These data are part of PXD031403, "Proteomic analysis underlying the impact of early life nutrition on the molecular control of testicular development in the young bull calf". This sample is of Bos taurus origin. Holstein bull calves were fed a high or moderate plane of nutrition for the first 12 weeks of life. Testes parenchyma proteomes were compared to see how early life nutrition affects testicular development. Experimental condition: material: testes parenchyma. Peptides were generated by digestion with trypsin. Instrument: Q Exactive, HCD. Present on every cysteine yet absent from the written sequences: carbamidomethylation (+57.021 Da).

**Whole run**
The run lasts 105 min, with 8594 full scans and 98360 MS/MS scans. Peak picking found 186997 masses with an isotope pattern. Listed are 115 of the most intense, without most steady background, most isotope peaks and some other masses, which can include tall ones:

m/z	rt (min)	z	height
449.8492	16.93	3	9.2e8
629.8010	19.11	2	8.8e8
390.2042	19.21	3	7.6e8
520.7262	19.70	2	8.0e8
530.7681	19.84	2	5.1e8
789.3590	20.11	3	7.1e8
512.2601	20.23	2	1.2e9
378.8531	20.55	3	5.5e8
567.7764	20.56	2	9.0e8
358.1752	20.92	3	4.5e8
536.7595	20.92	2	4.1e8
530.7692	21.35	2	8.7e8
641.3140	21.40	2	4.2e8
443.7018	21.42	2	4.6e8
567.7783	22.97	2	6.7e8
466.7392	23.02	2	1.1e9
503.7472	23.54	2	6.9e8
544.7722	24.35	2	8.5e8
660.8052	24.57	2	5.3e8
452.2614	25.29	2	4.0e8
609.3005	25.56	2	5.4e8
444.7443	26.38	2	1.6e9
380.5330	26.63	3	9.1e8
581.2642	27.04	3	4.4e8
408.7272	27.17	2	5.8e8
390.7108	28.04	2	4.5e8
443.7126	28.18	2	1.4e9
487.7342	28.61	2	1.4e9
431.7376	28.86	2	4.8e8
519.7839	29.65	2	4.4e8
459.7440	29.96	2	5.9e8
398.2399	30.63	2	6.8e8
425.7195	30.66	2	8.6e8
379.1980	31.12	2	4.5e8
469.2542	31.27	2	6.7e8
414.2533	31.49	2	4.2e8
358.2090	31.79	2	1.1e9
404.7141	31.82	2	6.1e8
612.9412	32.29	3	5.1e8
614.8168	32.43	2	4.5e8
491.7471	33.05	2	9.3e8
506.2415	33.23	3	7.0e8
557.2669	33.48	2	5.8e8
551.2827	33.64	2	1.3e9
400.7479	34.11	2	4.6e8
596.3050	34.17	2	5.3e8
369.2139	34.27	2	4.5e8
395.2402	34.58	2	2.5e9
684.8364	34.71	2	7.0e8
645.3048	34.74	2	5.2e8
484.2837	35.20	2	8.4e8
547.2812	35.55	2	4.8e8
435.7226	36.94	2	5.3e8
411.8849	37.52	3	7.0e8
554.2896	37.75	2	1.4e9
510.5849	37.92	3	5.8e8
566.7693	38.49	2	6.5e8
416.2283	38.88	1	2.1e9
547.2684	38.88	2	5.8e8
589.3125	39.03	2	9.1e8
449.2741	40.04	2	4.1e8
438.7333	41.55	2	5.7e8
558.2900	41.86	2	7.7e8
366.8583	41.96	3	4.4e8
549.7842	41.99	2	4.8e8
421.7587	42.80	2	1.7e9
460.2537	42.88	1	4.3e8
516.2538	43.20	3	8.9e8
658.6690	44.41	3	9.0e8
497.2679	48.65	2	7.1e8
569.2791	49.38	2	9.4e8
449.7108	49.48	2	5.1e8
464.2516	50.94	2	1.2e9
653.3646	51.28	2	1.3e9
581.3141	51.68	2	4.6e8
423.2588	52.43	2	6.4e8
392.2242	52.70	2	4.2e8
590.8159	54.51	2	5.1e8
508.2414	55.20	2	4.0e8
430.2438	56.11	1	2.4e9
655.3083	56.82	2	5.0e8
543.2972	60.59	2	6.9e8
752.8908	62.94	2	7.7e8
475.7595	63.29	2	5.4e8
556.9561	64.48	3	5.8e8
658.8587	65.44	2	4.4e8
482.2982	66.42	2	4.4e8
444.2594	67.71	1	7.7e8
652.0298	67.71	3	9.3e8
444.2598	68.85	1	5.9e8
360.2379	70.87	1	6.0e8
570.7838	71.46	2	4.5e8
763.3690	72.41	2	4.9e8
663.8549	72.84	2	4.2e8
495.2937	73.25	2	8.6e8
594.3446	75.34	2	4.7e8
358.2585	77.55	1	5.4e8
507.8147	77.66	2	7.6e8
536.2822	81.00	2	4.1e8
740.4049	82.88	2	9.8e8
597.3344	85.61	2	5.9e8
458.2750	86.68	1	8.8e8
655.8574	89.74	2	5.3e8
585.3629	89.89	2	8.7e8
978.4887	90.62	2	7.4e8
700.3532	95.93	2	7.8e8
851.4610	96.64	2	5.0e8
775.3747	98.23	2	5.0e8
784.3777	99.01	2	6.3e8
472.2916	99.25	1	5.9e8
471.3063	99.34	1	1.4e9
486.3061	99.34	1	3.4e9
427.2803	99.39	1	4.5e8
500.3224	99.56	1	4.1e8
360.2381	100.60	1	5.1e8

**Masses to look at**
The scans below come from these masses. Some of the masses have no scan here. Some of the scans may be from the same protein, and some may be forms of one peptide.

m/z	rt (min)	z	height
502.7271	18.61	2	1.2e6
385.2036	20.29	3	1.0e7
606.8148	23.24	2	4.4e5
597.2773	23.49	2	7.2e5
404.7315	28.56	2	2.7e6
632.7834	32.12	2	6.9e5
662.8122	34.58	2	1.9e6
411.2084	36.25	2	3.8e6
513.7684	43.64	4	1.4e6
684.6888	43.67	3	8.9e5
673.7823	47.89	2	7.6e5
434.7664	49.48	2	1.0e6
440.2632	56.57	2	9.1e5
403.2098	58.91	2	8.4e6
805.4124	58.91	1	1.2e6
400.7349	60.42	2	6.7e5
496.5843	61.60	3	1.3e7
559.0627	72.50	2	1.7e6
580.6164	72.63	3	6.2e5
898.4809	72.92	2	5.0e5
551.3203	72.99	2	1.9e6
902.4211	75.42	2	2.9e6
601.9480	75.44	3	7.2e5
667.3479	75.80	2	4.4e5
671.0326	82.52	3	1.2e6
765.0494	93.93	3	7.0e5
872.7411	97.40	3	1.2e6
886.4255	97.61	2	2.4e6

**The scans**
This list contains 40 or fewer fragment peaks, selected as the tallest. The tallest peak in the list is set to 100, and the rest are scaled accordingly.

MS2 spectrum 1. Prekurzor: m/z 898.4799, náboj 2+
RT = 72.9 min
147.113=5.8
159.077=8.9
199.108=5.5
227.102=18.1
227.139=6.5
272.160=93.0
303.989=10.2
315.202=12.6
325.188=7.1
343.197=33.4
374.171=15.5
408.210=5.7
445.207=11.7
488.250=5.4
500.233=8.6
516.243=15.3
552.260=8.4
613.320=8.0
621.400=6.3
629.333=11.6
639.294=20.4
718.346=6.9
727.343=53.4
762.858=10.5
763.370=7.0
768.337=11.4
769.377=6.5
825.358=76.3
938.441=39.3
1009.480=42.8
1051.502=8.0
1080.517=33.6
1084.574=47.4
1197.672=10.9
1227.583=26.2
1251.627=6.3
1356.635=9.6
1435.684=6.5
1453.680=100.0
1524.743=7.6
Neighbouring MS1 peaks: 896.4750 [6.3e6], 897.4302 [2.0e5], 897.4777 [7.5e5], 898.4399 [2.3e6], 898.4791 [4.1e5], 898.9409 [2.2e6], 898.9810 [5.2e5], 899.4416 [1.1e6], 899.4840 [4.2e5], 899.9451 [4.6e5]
Best candidate: VDGLDVLPQTTGVSAPAR (tentative)
Peak annotations: 500.233 = b5, 1084.574 = y11, 1197.672 = y12
Looks chimeric with: TGLAPEFAALGESGSSSSK/2 at m/z 898.44, with 147.113 = y1, 159.077 = b2, 272.160 = b3, 343.197 = b4, 408.210 = y4, 552.260 = y6, 639.294 = y7, 768.337 = y8, 825.358 = y9, 938.441 = y10, 1009.480 = y11, 1080.517 = y12, 1227.583 = y13, 1356.635 = y14, 1453.680 = y15

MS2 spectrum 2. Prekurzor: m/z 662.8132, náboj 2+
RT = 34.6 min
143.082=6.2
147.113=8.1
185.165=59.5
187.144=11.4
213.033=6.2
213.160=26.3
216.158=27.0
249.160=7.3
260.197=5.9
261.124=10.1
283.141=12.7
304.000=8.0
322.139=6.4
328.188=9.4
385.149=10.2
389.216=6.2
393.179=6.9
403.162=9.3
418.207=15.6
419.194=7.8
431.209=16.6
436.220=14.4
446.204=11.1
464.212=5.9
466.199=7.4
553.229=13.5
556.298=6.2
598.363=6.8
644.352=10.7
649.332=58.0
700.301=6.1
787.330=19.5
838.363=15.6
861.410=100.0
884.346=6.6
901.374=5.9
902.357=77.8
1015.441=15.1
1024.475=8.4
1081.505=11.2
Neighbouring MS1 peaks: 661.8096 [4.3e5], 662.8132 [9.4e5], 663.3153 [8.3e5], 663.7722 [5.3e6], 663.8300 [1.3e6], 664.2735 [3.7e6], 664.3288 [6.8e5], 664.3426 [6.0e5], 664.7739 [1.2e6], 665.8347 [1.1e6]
Best candidate: AATGYPDPYGGQK (firm)
Peak annotations: 143.082 = b2, 147.113 = y1, 283.141 = b4-H2O, 322.139 = TGY internal, 389.216 = y4, 393.179 = ATGY internal, 419.194 = TGYP internal, 431.209 = y8 2+, 436.220 = a5, 446.204 = b5-H2O, 464.212 = b5, 649.332 = y6, 861.410 = y8, 1024.475 = y9, 1081.505 = y10

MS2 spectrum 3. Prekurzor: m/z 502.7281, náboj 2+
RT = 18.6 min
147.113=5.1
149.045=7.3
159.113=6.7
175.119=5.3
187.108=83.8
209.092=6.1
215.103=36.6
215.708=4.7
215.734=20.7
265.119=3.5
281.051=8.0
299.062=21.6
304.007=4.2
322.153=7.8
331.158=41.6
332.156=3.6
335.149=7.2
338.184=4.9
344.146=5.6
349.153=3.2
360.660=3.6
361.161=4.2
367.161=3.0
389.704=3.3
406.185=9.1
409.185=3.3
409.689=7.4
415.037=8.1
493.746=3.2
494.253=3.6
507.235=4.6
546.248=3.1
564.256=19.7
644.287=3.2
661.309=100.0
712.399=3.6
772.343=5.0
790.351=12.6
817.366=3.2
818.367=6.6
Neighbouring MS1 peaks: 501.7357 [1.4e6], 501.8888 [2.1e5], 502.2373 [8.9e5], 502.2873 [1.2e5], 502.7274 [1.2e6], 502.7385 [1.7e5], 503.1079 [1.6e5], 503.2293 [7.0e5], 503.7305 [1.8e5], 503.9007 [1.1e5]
Best candidate: DVEPGTACR (firm)
Peak annotations: 175.119 = y1, 187.108 = a2, 215.103 = b2, 322.153 = y6-H2O 2+, 331.158 = y6 2+, 335.149 = y2, 344.146 = b3, 406.185 = y3, 507.235 = y4, 546.248 = y5-H2O, 564.256 = y5, 644.287 = y6-NH3, 661.309 = y6, 772.343 = y7-H2O, 790.351 = y7

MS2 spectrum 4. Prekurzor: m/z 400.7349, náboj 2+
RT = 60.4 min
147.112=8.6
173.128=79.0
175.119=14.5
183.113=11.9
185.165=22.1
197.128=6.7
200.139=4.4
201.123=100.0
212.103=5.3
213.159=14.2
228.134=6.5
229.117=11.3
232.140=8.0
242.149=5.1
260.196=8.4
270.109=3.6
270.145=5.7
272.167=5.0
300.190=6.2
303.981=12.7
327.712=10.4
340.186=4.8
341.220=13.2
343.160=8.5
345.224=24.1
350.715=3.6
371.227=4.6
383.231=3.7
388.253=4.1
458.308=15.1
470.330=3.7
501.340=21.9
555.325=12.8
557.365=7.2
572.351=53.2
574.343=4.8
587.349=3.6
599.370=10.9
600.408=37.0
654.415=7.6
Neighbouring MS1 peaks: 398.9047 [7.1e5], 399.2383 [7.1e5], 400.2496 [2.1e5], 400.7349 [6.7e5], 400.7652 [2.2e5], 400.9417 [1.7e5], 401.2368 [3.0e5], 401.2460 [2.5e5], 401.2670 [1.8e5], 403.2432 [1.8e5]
Best candidate: DLNILGR (firm)
Peak annotations: 175.119 = y1, 200.139 = LN-CO internal, 201.123 = a2, 228.134 = LN internal, 229.117 = b2, 232.140 = y2, 341.220 = LNI internal, 343.160 = b3, 345.224 = y3, 458.308 = y4, 555.325 = y5-NH3, 572.351 = y5

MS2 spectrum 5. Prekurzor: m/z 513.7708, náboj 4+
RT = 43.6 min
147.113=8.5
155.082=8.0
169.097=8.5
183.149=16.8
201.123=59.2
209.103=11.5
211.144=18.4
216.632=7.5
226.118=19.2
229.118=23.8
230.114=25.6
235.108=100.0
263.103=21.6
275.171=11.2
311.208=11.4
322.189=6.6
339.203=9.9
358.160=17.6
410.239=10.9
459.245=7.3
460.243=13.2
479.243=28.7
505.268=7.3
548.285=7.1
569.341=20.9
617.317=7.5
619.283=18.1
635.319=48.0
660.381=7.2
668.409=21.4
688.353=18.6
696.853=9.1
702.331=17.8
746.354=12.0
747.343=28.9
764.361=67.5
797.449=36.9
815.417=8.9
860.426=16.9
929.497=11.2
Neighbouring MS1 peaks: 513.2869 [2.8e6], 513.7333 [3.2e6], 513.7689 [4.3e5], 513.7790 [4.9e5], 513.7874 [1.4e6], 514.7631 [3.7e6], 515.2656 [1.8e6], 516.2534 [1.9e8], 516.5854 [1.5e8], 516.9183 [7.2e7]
Best candidate: AHILEQHPHTLDLSPSEK (good)
Peak annotations: 147.113 = y1, 209.103 = b2, 322.189 = b3, 460.243 = y4, 688.353 = b12-NH3 2+, 696.853 = b12 2+
Looks chimeric with: APIQWEER/2 at m/z 514.76, with 169.097 = b2, 410.239 = b4, 619.283 = y4, 747.343 = y5, 860.426 = y6

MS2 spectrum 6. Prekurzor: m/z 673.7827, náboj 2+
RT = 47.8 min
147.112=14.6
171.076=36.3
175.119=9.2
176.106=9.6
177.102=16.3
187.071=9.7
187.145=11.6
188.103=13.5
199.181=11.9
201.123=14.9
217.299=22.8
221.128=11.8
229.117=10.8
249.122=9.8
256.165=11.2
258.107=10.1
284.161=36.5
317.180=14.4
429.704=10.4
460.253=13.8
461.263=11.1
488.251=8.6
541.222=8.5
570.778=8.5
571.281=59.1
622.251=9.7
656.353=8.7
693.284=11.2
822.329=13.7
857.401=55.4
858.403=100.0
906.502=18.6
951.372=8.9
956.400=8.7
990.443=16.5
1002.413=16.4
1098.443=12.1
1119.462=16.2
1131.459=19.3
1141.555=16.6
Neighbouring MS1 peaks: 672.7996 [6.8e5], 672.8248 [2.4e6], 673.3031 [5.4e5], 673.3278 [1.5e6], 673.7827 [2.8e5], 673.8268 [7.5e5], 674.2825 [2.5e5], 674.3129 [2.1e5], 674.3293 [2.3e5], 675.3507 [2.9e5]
Best candidate: FTFEEAGEECK (good)
Peak annotations: 147.112 = y1, 221.128 = a2, 249.122 = b2, 622.251 = y5, 693.284 = y6, 822.329 = y7, 951.372 = y8, 1098.443 = y9

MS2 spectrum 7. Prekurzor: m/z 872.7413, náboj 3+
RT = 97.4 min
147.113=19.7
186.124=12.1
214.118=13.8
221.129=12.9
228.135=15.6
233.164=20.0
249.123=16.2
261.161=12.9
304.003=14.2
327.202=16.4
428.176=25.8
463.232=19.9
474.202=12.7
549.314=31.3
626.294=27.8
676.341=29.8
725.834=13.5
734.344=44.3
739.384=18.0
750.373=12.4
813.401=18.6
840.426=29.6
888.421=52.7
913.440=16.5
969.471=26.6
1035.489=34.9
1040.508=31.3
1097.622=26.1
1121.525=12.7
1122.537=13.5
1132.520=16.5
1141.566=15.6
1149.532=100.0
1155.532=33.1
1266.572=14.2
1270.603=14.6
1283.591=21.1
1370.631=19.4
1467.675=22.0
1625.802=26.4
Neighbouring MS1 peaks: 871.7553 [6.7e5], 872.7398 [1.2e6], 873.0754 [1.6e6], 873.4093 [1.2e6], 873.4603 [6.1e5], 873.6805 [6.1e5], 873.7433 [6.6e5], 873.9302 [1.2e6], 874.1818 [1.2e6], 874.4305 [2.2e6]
Best candidate: GSIRDFPDFNPSQDAETLYNAMK (firm)
Peak annotations: 147.113 = y1, 428.176 = PSQD internal, 463.232 = y4, 626.294 = y5, 676.341 = b6, 725.834 = y13-NH3 2+, 734.344 = y13 2+, 739.384 = y6, 840.426 = y7, 888.421 = b8, 969.471 = y8, 1035.489 = b9, 1040.508 = y9, 1149.532 = b10, 1155.532 = y10, 1266.572 = y11-NH3, 1283.591 = y11, 1370.631 = y12, 1467.675 = y13

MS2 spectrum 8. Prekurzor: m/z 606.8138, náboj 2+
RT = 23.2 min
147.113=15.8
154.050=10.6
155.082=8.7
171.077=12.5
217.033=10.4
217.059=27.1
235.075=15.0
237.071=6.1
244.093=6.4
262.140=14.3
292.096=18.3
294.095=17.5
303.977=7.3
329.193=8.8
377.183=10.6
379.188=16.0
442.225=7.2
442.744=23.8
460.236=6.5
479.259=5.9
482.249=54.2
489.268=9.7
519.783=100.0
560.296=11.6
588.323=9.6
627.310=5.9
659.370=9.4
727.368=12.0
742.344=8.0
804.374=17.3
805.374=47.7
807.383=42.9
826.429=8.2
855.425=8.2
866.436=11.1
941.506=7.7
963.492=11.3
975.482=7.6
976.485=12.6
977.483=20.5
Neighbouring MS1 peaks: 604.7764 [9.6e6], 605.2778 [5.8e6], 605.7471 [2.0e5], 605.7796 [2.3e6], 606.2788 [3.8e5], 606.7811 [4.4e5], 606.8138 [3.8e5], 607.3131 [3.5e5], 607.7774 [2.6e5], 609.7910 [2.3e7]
Best candidate: SSPGPQVAPTSGK (firm)
Peak annotations: 147.113 = y1, 442.744 = y9 2+, 479.259 = PGPQV internal, 489.268 = y5, 519.783 = y11 2+, 560.296 = y6, 659.370 = y7, 941.506 = y10

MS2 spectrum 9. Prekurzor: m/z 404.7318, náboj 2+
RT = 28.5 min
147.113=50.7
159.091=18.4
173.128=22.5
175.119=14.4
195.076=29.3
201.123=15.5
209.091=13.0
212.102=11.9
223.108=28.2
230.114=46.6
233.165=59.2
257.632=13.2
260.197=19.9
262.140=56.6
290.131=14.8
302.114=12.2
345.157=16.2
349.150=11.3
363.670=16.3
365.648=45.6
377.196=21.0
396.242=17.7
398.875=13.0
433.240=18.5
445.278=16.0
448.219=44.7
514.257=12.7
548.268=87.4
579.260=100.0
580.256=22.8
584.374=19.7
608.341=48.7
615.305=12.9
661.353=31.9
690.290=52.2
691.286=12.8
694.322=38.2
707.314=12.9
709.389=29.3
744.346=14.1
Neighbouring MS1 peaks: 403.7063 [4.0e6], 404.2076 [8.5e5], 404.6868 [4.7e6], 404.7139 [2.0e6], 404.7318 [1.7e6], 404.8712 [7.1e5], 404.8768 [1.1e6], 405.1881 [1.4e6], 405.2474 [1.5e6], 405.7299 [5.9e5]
Best candidate: VTYGQLK (firm)
Peak annotations: 147.113 = y1, 173.128 = a2, 201.123 = b2, 260.197 = y2, 445.278 = y4, 608.341 = y5, 709.389 = y6
Looks chimeric with: QQLVETHMAR/3 at m/z 404.88, with 175.119 = y1, 377.196 = y3, 514.257 = y4, 615.305 = y5, 744.346 = y6

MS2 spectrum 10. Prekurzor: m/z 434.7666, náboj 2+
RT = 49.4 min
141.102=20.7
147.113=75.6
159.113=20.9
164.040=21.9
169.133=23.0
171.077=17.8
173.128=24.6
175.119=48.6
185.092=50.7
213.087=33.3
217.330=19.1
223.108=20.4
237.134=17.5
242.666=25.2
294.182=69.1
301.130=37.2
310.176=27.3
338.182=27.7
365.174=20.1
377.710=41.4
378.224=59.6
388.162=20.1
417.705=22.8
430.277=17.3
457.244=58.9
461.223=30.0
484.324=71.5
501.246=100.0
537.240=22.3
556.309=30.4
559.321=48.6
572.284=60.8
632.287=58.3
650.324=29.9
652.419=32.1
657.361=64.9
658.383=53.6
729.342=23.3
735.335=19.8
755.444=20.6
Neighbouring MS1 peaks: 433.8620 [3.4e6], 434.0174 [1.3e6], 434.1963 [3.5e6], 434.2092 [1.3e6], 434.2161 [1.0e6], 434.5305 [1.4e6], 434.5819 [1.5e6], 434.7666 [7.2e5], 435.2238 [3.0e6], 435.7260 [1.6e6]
Best candidate: LPVEAALR (firm)
Peak annotations: 175.119 = y1, 378.224 = y7 2+, 430.277 = y4, 559.321 = y5, 658.383 = y6, 755.444 = y7
Looks chimeric with: YHSLAPMYYR/3 at m/z 434.21, with 301.130 = b2, 338.182 = y2, 388.162 = b3, 501.246 = b4, 572.284 = b5, 632.287 = y4, 729.342 = y5

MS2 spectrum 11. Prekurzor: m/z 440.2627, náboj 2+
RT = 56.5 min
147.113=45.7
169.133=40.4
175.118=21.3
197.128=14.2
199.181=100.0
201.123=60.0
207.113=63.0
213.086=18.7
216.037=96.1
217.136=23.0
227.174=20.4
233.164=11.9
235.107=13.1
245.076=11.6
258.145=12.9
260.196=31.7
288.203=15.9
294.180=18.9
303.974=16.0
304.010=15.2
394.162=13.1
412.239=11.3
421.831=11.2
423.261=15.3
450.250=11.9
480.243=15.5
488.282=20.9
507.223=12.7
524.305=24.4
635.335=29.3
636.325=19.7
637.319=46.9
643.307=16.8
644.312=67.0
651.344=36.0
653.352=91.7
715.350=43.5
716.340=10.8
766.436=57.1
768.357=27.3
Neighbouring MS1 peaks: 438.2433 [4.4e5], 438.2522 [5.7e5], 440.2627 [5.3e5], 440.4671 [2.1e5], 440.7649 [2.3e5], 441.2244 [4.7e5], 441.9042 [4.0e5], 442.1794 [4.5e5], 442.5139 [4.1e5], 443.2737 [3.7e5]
Best candidate: LLETYLK (firm)
Peak annotations: 147.113 = y1, 199.181 = a2, 227.174 = b2, 260.196 = y2, 394.162 = ETY internal, 423.261 = y3, 524.305 = y4, 635.335 = y5-H2O, 636.325 = y5-NH3, 653.352 = y5, 766.436 = y6

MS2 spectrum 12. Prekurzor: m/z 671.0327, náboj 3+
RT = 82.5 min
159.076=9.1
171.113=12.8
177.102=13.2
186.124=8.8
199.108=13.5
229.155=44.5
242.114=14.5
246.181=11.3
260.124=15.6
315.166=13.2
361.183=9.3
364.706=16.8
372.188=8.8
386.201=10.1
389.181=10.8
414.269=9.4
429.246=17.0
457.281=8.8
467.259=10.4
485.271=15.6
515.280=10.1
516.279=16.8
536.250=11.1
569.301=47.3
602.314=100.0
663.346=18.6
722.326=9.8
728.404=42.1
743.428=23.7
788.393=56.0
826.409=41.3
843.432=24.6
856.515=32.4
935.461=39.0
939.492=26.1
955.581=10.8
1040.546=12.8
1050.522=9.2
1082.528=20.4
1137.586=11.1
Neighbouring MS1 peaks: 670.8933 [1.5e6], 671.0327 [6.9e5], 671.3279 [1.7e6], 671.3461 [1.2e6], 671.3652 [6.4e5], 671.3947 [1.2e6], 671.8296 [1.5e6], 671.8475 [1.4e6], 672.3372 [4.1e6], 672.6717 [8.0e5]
Best candidate: LLEAQVASGSLVDPLTNQR (tentative)
Peak annotations: 364.706 = y6 2+, 728.404 = y6, 826.409 = y7-NH3, 843.432 = y7, 939.492 = b10-NH3
Looks chimeric with: LGGSAVISLEGKPL/2 at m/z 670.89, with 171.113 = b2, 229.155 = y2, 315.166 = b4, 386.201 = b5, 414.269 = y4, 485.271 = b6, 743.428 = y7, 856.515 = y8, 955.581 = y9

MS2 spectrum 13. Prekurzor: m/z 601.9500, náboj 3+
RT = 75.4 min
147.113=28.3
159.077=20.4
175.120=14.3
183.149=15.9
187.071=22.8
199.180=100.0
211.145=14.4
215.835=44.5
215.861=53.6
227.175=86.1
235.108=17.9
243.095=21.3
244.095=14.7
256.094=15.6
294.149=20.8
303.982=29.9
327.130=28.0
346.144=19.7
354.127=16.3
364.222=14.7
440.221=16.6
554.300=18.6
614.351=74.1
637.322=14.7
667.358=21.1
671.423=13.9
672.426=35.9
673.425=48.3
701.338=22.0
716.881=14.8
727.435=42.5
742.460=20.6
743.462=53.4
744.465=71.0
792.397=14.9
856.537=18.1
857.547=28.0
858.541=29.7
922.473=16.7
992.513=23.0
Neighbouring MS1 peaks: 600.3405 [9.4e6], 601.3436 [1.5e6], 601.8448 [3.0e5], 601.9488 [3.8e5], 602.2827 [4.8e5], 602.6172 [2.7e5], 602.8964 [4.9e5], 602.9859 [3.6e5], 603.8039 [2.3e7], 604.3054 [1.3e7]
Best candidate: IIGATDSCGDLM[+15.9949]FLM[+15.9949]K (good)
Peak annotations: 147.113 = y1, 199.180 = a2, 227.175 = b2, 294.149 = y2, 554.300 = y4, 701.338 = y5, 922.473 = y8-CH4SO

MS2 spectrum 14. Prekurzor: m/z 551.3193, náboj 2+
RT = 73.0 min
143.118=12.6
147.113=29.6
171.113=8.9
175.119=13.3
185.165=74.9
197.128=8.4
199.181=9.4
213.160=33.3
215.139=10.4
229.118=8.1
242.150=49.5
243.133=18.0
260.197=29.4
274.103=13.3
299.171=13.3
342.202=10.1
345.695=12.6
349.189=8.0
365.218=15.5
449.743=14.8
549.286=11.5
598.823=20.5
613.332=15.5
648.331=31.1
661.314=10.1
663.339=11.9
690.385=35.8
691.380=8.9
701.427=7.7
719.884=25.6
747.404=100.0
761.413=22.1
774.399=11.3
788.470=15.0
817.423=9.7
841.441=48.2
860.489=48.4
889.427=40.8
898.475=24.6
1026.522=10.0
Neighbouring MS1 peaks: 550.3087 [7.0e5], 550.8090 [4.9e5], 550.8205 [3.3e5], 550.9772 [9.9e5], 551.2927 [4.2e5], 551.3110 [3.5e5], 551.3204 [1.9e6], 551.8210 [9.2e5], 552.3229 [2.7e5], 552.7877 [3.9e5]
Best candidate: AGIIGPEVFAK (firm)
Peak annotations: 147.113 = y1, 242.150 = b3, 345.695 = y6 2+, 365.218 = y3, 690.385 = y6, 747.404 = y7, 860.489 = y8

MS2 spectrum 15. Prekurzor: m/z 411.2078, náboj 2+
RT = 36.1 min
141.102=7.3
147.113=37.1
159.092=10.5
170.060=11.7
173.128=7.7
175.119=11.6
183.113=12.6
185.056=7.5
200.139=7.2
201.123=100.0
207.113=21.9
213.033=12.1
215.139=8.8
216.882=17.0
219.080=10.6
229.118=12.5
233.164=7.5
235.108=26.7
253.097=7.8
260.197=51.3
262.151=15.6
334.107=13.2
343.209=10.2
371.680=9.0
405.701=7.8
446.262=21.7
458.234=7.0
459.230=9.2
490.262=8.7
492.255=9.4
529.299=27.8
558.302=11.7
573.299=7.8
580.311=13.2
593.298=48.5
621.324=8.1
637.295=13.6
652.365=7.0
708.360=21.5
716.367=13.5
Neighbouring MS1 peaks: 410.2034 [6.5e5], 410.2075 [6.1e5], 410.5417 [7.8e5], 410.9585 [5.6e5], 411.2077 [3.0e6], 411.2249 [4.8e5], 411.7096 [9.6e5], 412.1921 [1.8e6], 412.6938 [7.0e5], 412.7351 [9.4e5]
Best candidate: DLM[+15.9949]ADLK (firm)
Peak annotations: 147.113 = y1, 201.123 = a2, 219.080 = M[+15.9949]A internal, 229.118 = b2, 260.197 = y2, 334.107 = M[+15.9949]AD internal, 446.262 = y4, 529.299 = y5-CH4SO, 593.298 = y5

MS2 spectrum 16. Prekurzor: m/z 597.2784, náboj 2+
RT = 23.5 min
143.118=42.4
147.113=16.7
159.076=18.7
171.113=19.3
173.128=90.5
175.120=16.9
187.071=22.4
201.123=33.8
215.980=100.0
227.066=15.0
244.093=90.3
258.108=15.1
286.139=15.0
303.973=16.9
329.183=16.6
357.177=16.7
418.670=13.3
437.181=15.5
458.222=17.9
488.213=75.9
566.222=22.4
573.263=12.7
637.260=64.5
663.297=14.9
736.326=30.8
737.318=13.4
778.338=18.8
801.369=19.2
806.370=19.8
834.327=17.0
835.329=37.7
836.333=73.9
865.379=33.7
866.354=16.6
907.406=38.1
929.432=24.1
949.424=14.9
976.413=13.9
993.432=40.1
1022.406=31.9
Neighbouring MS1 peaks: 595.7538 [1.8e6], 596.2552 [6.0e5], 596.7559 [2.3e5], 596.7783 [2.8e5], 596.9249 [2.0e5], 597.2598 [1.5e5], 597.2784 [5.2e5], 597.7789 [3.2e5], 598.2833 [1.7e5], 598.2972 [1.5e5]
Best candidate: TVQEVAEM[+15.9949]DR (firm)
Peak annotations: 173.128 = a2, 175.120 = y1, 201.123 = b2, 329.183 = b3, 357.177 = VQE internal, 437.181 = y3, 458.222 = b4, 488.213 = y8-H2O 2+, 566.222 = y4, 573.263 = y5-CH4SO, 637.260 = y5, 736.326 = y6, 801.369 = y7-CH4SO, 865.379 = y7, 929.432 = y8-CH4SO, 976.413 = y8-NH3, 993.432 = y8

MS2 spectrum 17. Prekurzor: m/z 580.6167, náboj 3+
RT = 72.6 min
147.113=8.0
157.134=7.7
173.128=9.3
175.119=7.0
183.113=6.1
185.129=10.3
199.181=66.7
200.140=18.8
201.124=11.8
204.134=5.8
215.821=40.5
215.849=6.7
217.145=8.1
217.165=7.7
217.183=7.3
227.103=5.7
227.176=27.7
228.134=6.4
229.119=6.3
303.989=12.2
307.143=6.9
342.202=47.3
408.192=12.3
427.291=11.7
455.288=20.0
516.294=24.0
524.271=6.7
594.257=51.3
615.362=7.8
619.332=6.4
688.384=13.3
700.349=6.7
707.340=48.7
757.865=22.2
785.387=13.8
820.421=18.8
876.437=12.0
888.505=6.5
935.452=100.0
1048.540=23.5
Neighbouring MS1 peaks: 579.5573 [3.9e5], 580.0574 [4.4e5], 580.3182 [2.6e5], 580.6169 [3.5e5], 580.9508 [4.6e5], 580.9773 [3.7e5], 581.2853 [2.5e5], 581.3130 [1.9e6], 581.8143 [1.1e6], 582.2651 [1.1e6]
Best candidate: NLDCPELISEFM[+15.9949]KK (good)
Peak annotations: 147.113 = y1, 200.140 = a2, 228.134 = b2, 619.332 = y10 2+, 785.387 = y6
Looks chimeric with: ILDILGETCK/2 at m/z 581.31, with 227.176 = b2, 307.143 = y2, 342.202 = b3, 408.192 = y3, 455.288 = b4, 594.257 = y5, 707.340 = y6, 820.421 = y7, 935.452 = y8, 1048.540 = y9

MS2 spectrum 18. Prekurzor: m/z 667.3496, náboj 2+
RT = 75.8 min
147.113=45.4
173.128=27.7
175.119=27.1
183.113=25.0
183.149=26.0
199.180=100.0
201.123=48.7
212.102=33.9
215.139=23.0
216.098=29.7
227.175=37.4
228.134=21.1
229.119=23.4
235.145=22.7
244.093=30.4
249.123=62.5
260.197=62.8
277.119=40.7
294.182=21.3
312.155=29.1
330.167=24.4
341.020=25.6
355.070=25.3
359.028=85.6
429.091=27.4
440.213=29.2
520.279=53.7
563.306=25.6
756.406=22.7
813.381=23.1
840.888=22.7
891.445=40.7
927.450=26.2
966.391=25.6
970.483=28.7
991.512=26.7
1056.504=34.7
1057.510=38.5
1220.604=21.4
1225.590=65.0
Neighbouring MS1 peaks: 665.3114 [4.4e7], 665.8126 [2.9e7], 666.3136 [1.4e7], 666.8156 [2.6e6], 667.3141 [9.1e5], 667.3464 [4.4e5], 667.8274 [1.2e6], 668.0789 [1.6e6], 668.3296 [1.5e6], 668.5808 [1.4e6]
Best candidate: ISEIEELPEFK (firm)
Peak annotations: 147.113 = y1, 173.128 = a2, 183.113 = b2-H2O, 201.123 = b2, 294.182 = y2, 312.155 = b3-H2O, 330.167 = b3, 520.279 = y4, 891.445 = y7, 1220.604 = y10

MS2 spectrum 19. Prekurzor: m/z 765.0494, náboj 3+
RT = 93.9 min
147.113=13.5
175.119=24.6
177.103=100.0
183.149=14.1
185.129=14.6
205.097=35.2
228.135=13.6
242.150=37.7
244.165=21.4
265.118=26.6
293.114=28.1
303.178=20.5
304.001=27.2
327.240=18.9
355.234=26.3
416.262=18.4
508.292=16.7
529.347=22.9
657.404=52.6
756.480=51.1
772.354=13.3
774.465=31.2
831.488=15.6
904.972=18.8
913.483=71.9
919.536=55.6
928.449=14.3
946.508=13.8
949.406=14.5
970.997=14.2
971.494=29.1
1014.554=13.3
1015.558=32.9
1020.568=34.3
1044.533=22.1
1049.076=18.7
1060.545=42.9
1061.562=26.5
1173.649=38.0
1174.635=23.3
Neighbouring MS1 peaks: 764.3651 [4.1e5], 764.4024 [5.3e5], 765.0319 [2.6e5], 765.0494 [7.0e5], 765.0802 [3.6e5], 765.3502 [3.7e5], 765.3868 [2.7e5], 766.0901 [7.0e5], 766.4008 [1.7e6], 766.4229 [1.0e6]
Best candidate: GFFDPNTHENLTYVQLLQR selected as M+1 (good)
Peak annotations: 175.119 = y1, 177.103 = a2, 205.097 = b2, 228.135 = NL internal, 242.150 = QL internal, 265.118 = TY internal, 303.178 = y2, 355.234 = QLL internal, 416.262 = y3, 529.347 = y4, 657.404 = y5, 756.480 = y6, 904.972 = y15-NH3 2+, 913.483 = y15 2+, 919.536 = y7, 970.997 = y16 2+, 971.494 = y16 2+ iso1, 1044.533 = y17 2+

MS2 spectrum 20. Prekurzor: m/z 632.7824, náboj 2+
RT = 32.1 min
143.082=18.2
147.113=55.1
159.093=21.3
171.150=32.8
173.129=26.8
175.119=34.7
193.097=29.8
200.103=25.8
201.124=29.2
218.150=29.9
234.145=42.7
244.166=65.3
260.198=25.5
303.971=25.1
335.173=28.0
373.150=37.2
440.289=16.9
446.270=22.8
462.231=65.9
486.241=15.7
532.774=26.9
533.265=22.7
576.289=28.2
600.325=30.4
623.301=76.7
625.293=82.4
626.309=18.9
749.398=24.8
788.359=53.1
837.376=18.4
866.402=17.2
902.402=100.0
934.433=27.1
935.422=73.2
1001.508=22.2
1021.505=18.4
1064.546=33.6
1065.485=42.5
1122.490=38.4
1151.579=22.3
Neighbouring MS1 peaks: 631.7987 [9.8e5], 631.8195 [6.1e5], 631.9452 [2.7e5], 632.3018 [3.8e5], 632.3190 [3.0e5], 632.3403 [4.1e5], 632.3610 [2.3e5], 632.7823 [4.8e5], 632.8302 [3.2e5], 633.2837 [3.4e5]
Best candidate: AAGYNYYGTER (firm)
Peak annotations: 143.082 = b2, 175.119 = y1, 200.103 = b3, 462.231 = y4, 625.293 = y5, 788.359 = y6, 902.402 = y7, 1122.490 = y9

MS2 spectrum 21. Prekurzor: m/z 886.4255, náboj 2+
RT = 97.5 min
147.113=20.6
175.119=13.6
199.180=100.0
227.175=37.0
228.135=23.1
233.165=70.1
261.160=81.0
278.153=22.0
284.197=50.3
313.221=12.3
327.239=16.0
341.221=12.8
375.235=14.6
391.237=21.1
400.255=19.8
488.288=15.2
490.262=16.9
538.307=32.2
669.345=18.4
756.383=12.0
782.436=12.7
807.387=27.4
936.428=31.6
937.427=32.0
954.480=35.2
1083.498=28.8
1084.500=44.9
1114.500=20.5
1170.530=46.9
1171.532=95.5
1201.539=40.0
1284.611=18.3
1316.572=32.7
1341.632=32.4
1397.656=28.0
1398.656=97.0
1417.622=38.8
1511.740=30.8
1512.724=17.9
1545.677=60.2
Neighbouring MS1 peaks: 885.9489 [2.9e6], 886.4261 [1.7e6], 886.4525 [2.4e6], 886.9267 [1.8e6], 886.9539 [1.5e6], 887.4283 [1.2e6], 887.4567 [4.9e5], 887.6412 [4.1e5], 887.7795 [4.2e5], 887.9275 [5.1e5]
Relative to scan 13, this peptide measures about 31.99 Da lighter. The peaks in common include scan 13's b2 and y1. Shifted by that mass: that scan's y5 to 669.345.
Best candidate: IIGATDSCGDLMFLMK (firm)
Peak annotations: 147.113 = y1, 199.180 = a2, 227.175 = b2, 278.153 = y2, 284.197 = b3, 391.237 = y3, 538.307 = y4, 669.345 = y5, 782.436 = y6, 954.480 = y8, 1114.500 = y9, 1201.539 = y10, 1316.572 = y11, 1417.622 = y12, 1545.677 = y14
Looks chimeric with: LFIGGLSFETTDDSLR/2 at m/z 885.95, with 175.119 = y1, 261.160 = b2, 375.235 = y3, 488.288 = b5, 490.262 = y4, 807.387 = y7, 936.428 = y8, 1083.498 = y9, 1170.530 = y10, 1397.656 = y13

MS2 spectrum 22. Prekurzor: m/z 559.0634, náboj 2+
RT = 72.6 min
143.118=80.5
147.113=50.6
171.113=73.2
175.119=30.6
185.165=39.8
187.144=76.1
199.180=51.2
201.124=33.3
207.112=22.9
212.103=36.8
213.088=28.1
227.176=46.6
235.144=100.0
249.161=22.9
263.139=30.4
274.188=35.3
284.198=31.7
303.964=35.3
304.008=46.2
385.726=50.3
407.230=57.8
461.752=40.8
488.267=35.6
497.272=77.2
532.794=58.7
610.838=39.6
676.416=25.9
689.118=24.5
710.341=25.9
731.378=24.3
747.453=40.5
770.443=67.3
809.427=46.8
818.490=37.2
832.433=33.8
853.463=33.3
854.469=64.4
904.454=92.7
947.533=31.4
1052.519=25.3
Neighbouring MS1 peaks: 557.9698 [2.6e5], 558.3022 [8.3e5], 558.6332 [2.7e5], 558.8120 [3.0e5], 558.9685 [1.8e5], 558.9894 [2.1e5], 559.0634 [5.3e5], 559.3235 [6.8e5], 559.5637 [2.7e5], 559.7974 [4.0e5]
Best candidate: no reliable match

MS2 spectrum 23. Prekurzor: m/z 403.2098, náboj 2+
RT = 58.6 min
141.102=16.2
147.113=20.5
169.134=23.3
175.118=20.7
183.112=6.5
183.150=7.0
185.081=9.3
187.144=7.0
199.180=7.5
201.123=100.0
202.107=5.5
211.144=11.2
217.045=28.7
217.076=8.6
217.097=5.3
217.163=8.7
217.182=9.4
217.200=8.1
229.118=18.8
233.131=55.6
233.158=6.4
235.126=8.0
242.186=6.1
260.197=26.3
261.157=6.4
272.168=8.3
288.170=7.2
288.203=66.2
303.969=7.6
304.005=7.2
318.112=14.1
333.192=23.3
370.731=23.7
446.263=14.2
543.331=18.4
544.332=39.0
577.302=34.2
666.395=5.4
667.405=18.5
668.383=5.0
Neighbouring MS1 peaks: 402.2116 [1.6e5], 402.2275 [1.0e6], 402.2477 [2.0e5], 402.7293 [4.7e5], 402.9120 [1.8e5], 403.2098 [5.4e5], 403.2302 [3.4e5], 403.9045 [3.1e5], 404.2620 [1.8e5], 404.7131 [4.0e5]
Compared with scan 15, the neutral mass is about 16.00 Da lighter. Shared peaks include that scan's b2, y1, y2 and y4. Moved by the same mass: that scan's y5 to 577.302.
Best candidate: DLMADLK (good)
Peak annotations: 147.113 = y1, 201.123 = a2, 229.118 = b2, 242.186 = y2-H2O, 260.197 = y2, 318.112 = MAD internal, 446.263 = y4, 577.302 = y5

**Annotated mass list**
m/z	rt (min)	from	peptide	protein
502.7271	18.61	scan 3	DVEPGTACR	GZMA
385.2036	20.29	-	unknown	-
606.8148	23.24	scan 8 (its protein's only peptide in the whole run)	SSPGPQVAPTSGK	TMEM88 (rests on one peptide)
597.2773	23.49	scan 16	TVQEVAEM[+15.9949]DR	EPPK1
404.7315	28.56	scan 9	VTYGQLK	EPPK1
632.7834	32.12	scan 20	AAGYNYYGTER	POLR1B
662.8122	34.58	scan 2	AATGYPDPYGGQK	EPPK1
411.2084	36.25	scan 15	DLM[+15.9949]ADLK	ANXA6
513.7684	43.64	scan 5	AHILEQHPHTLDLSPSEK	SPINDOC
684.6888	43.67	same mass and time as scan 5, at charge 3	AHILEQHPHTLDLSPSEK	SPINDOC
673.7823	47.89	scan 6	FTFEEAGEECK	VCAN
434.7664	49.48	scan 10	LPVEAALR	EPPK1
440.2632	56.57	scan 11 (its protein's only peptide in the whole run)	LLETYLK	CFAP36 (rests on one peptide)
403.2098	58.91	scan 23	DLMADLK	ANXA6
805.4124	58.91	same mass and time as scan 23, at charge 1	DLMADLK	ANXA6
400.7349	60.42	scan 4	DLNILGR	CTDSPL2
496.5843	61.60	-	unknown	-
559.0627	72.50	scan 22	unknown	-
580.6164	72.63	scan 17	NLDCPELISEFM[+15.9949]KK	CBX5
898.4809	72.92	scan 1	VDGLDVLPQTTGVSAPAR (uncertain)	FRMPD1, if the peptide is right
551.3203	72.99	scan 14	AGIIGPEVFAK	EPPK1
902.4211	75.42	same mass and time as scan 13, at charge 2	IIGATDSCGDLM[+15.9949]FLM[+15.9949]K	CBX5
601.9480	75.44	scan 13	IIGATDSCGDLM[+15.9949]FLM[+15.9949]K	CBX5
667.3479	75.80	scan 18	ISEIEELPEFK	PHKB
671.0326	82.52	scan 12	LLEAQVASGSLVDPLTNQR (uncertain)	EPPK1, if the peptide is right
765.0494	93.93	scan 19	GFFDPNTHENLTYVQLLQR selected as M+1	EPPK1
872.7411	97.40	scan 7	GSIRDFPDFNPSQDAETLYNAMK	ANXA6
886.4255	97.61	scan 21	IIGATDSCGDLMFLMK	CBX5

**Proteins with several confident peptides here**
- Scans 2, 9, 10, 14, 16 and 19: 6 peptides of Epiplakin 1 (EPPK1, A0A3Q1LMV9). These scans cover residues 117-129, 412-419, 670-680, 1411-1417, 1552-1561 and 3415-3433 of its 3449 residues. Scan 12 may belong here too.
- Scans 7, 15 and 23: 2 peptides of Annexin A6 (ANXA6, P79134). These scans cover residues 12-34 and 412-418 of its 673 residues.
- Scans 13, 17 and 21: 2 peptides of Chromobox 5 (CBX5, A0ABI0NN18). These scans cover residues 56-69 and 126-141 of its 191 residues.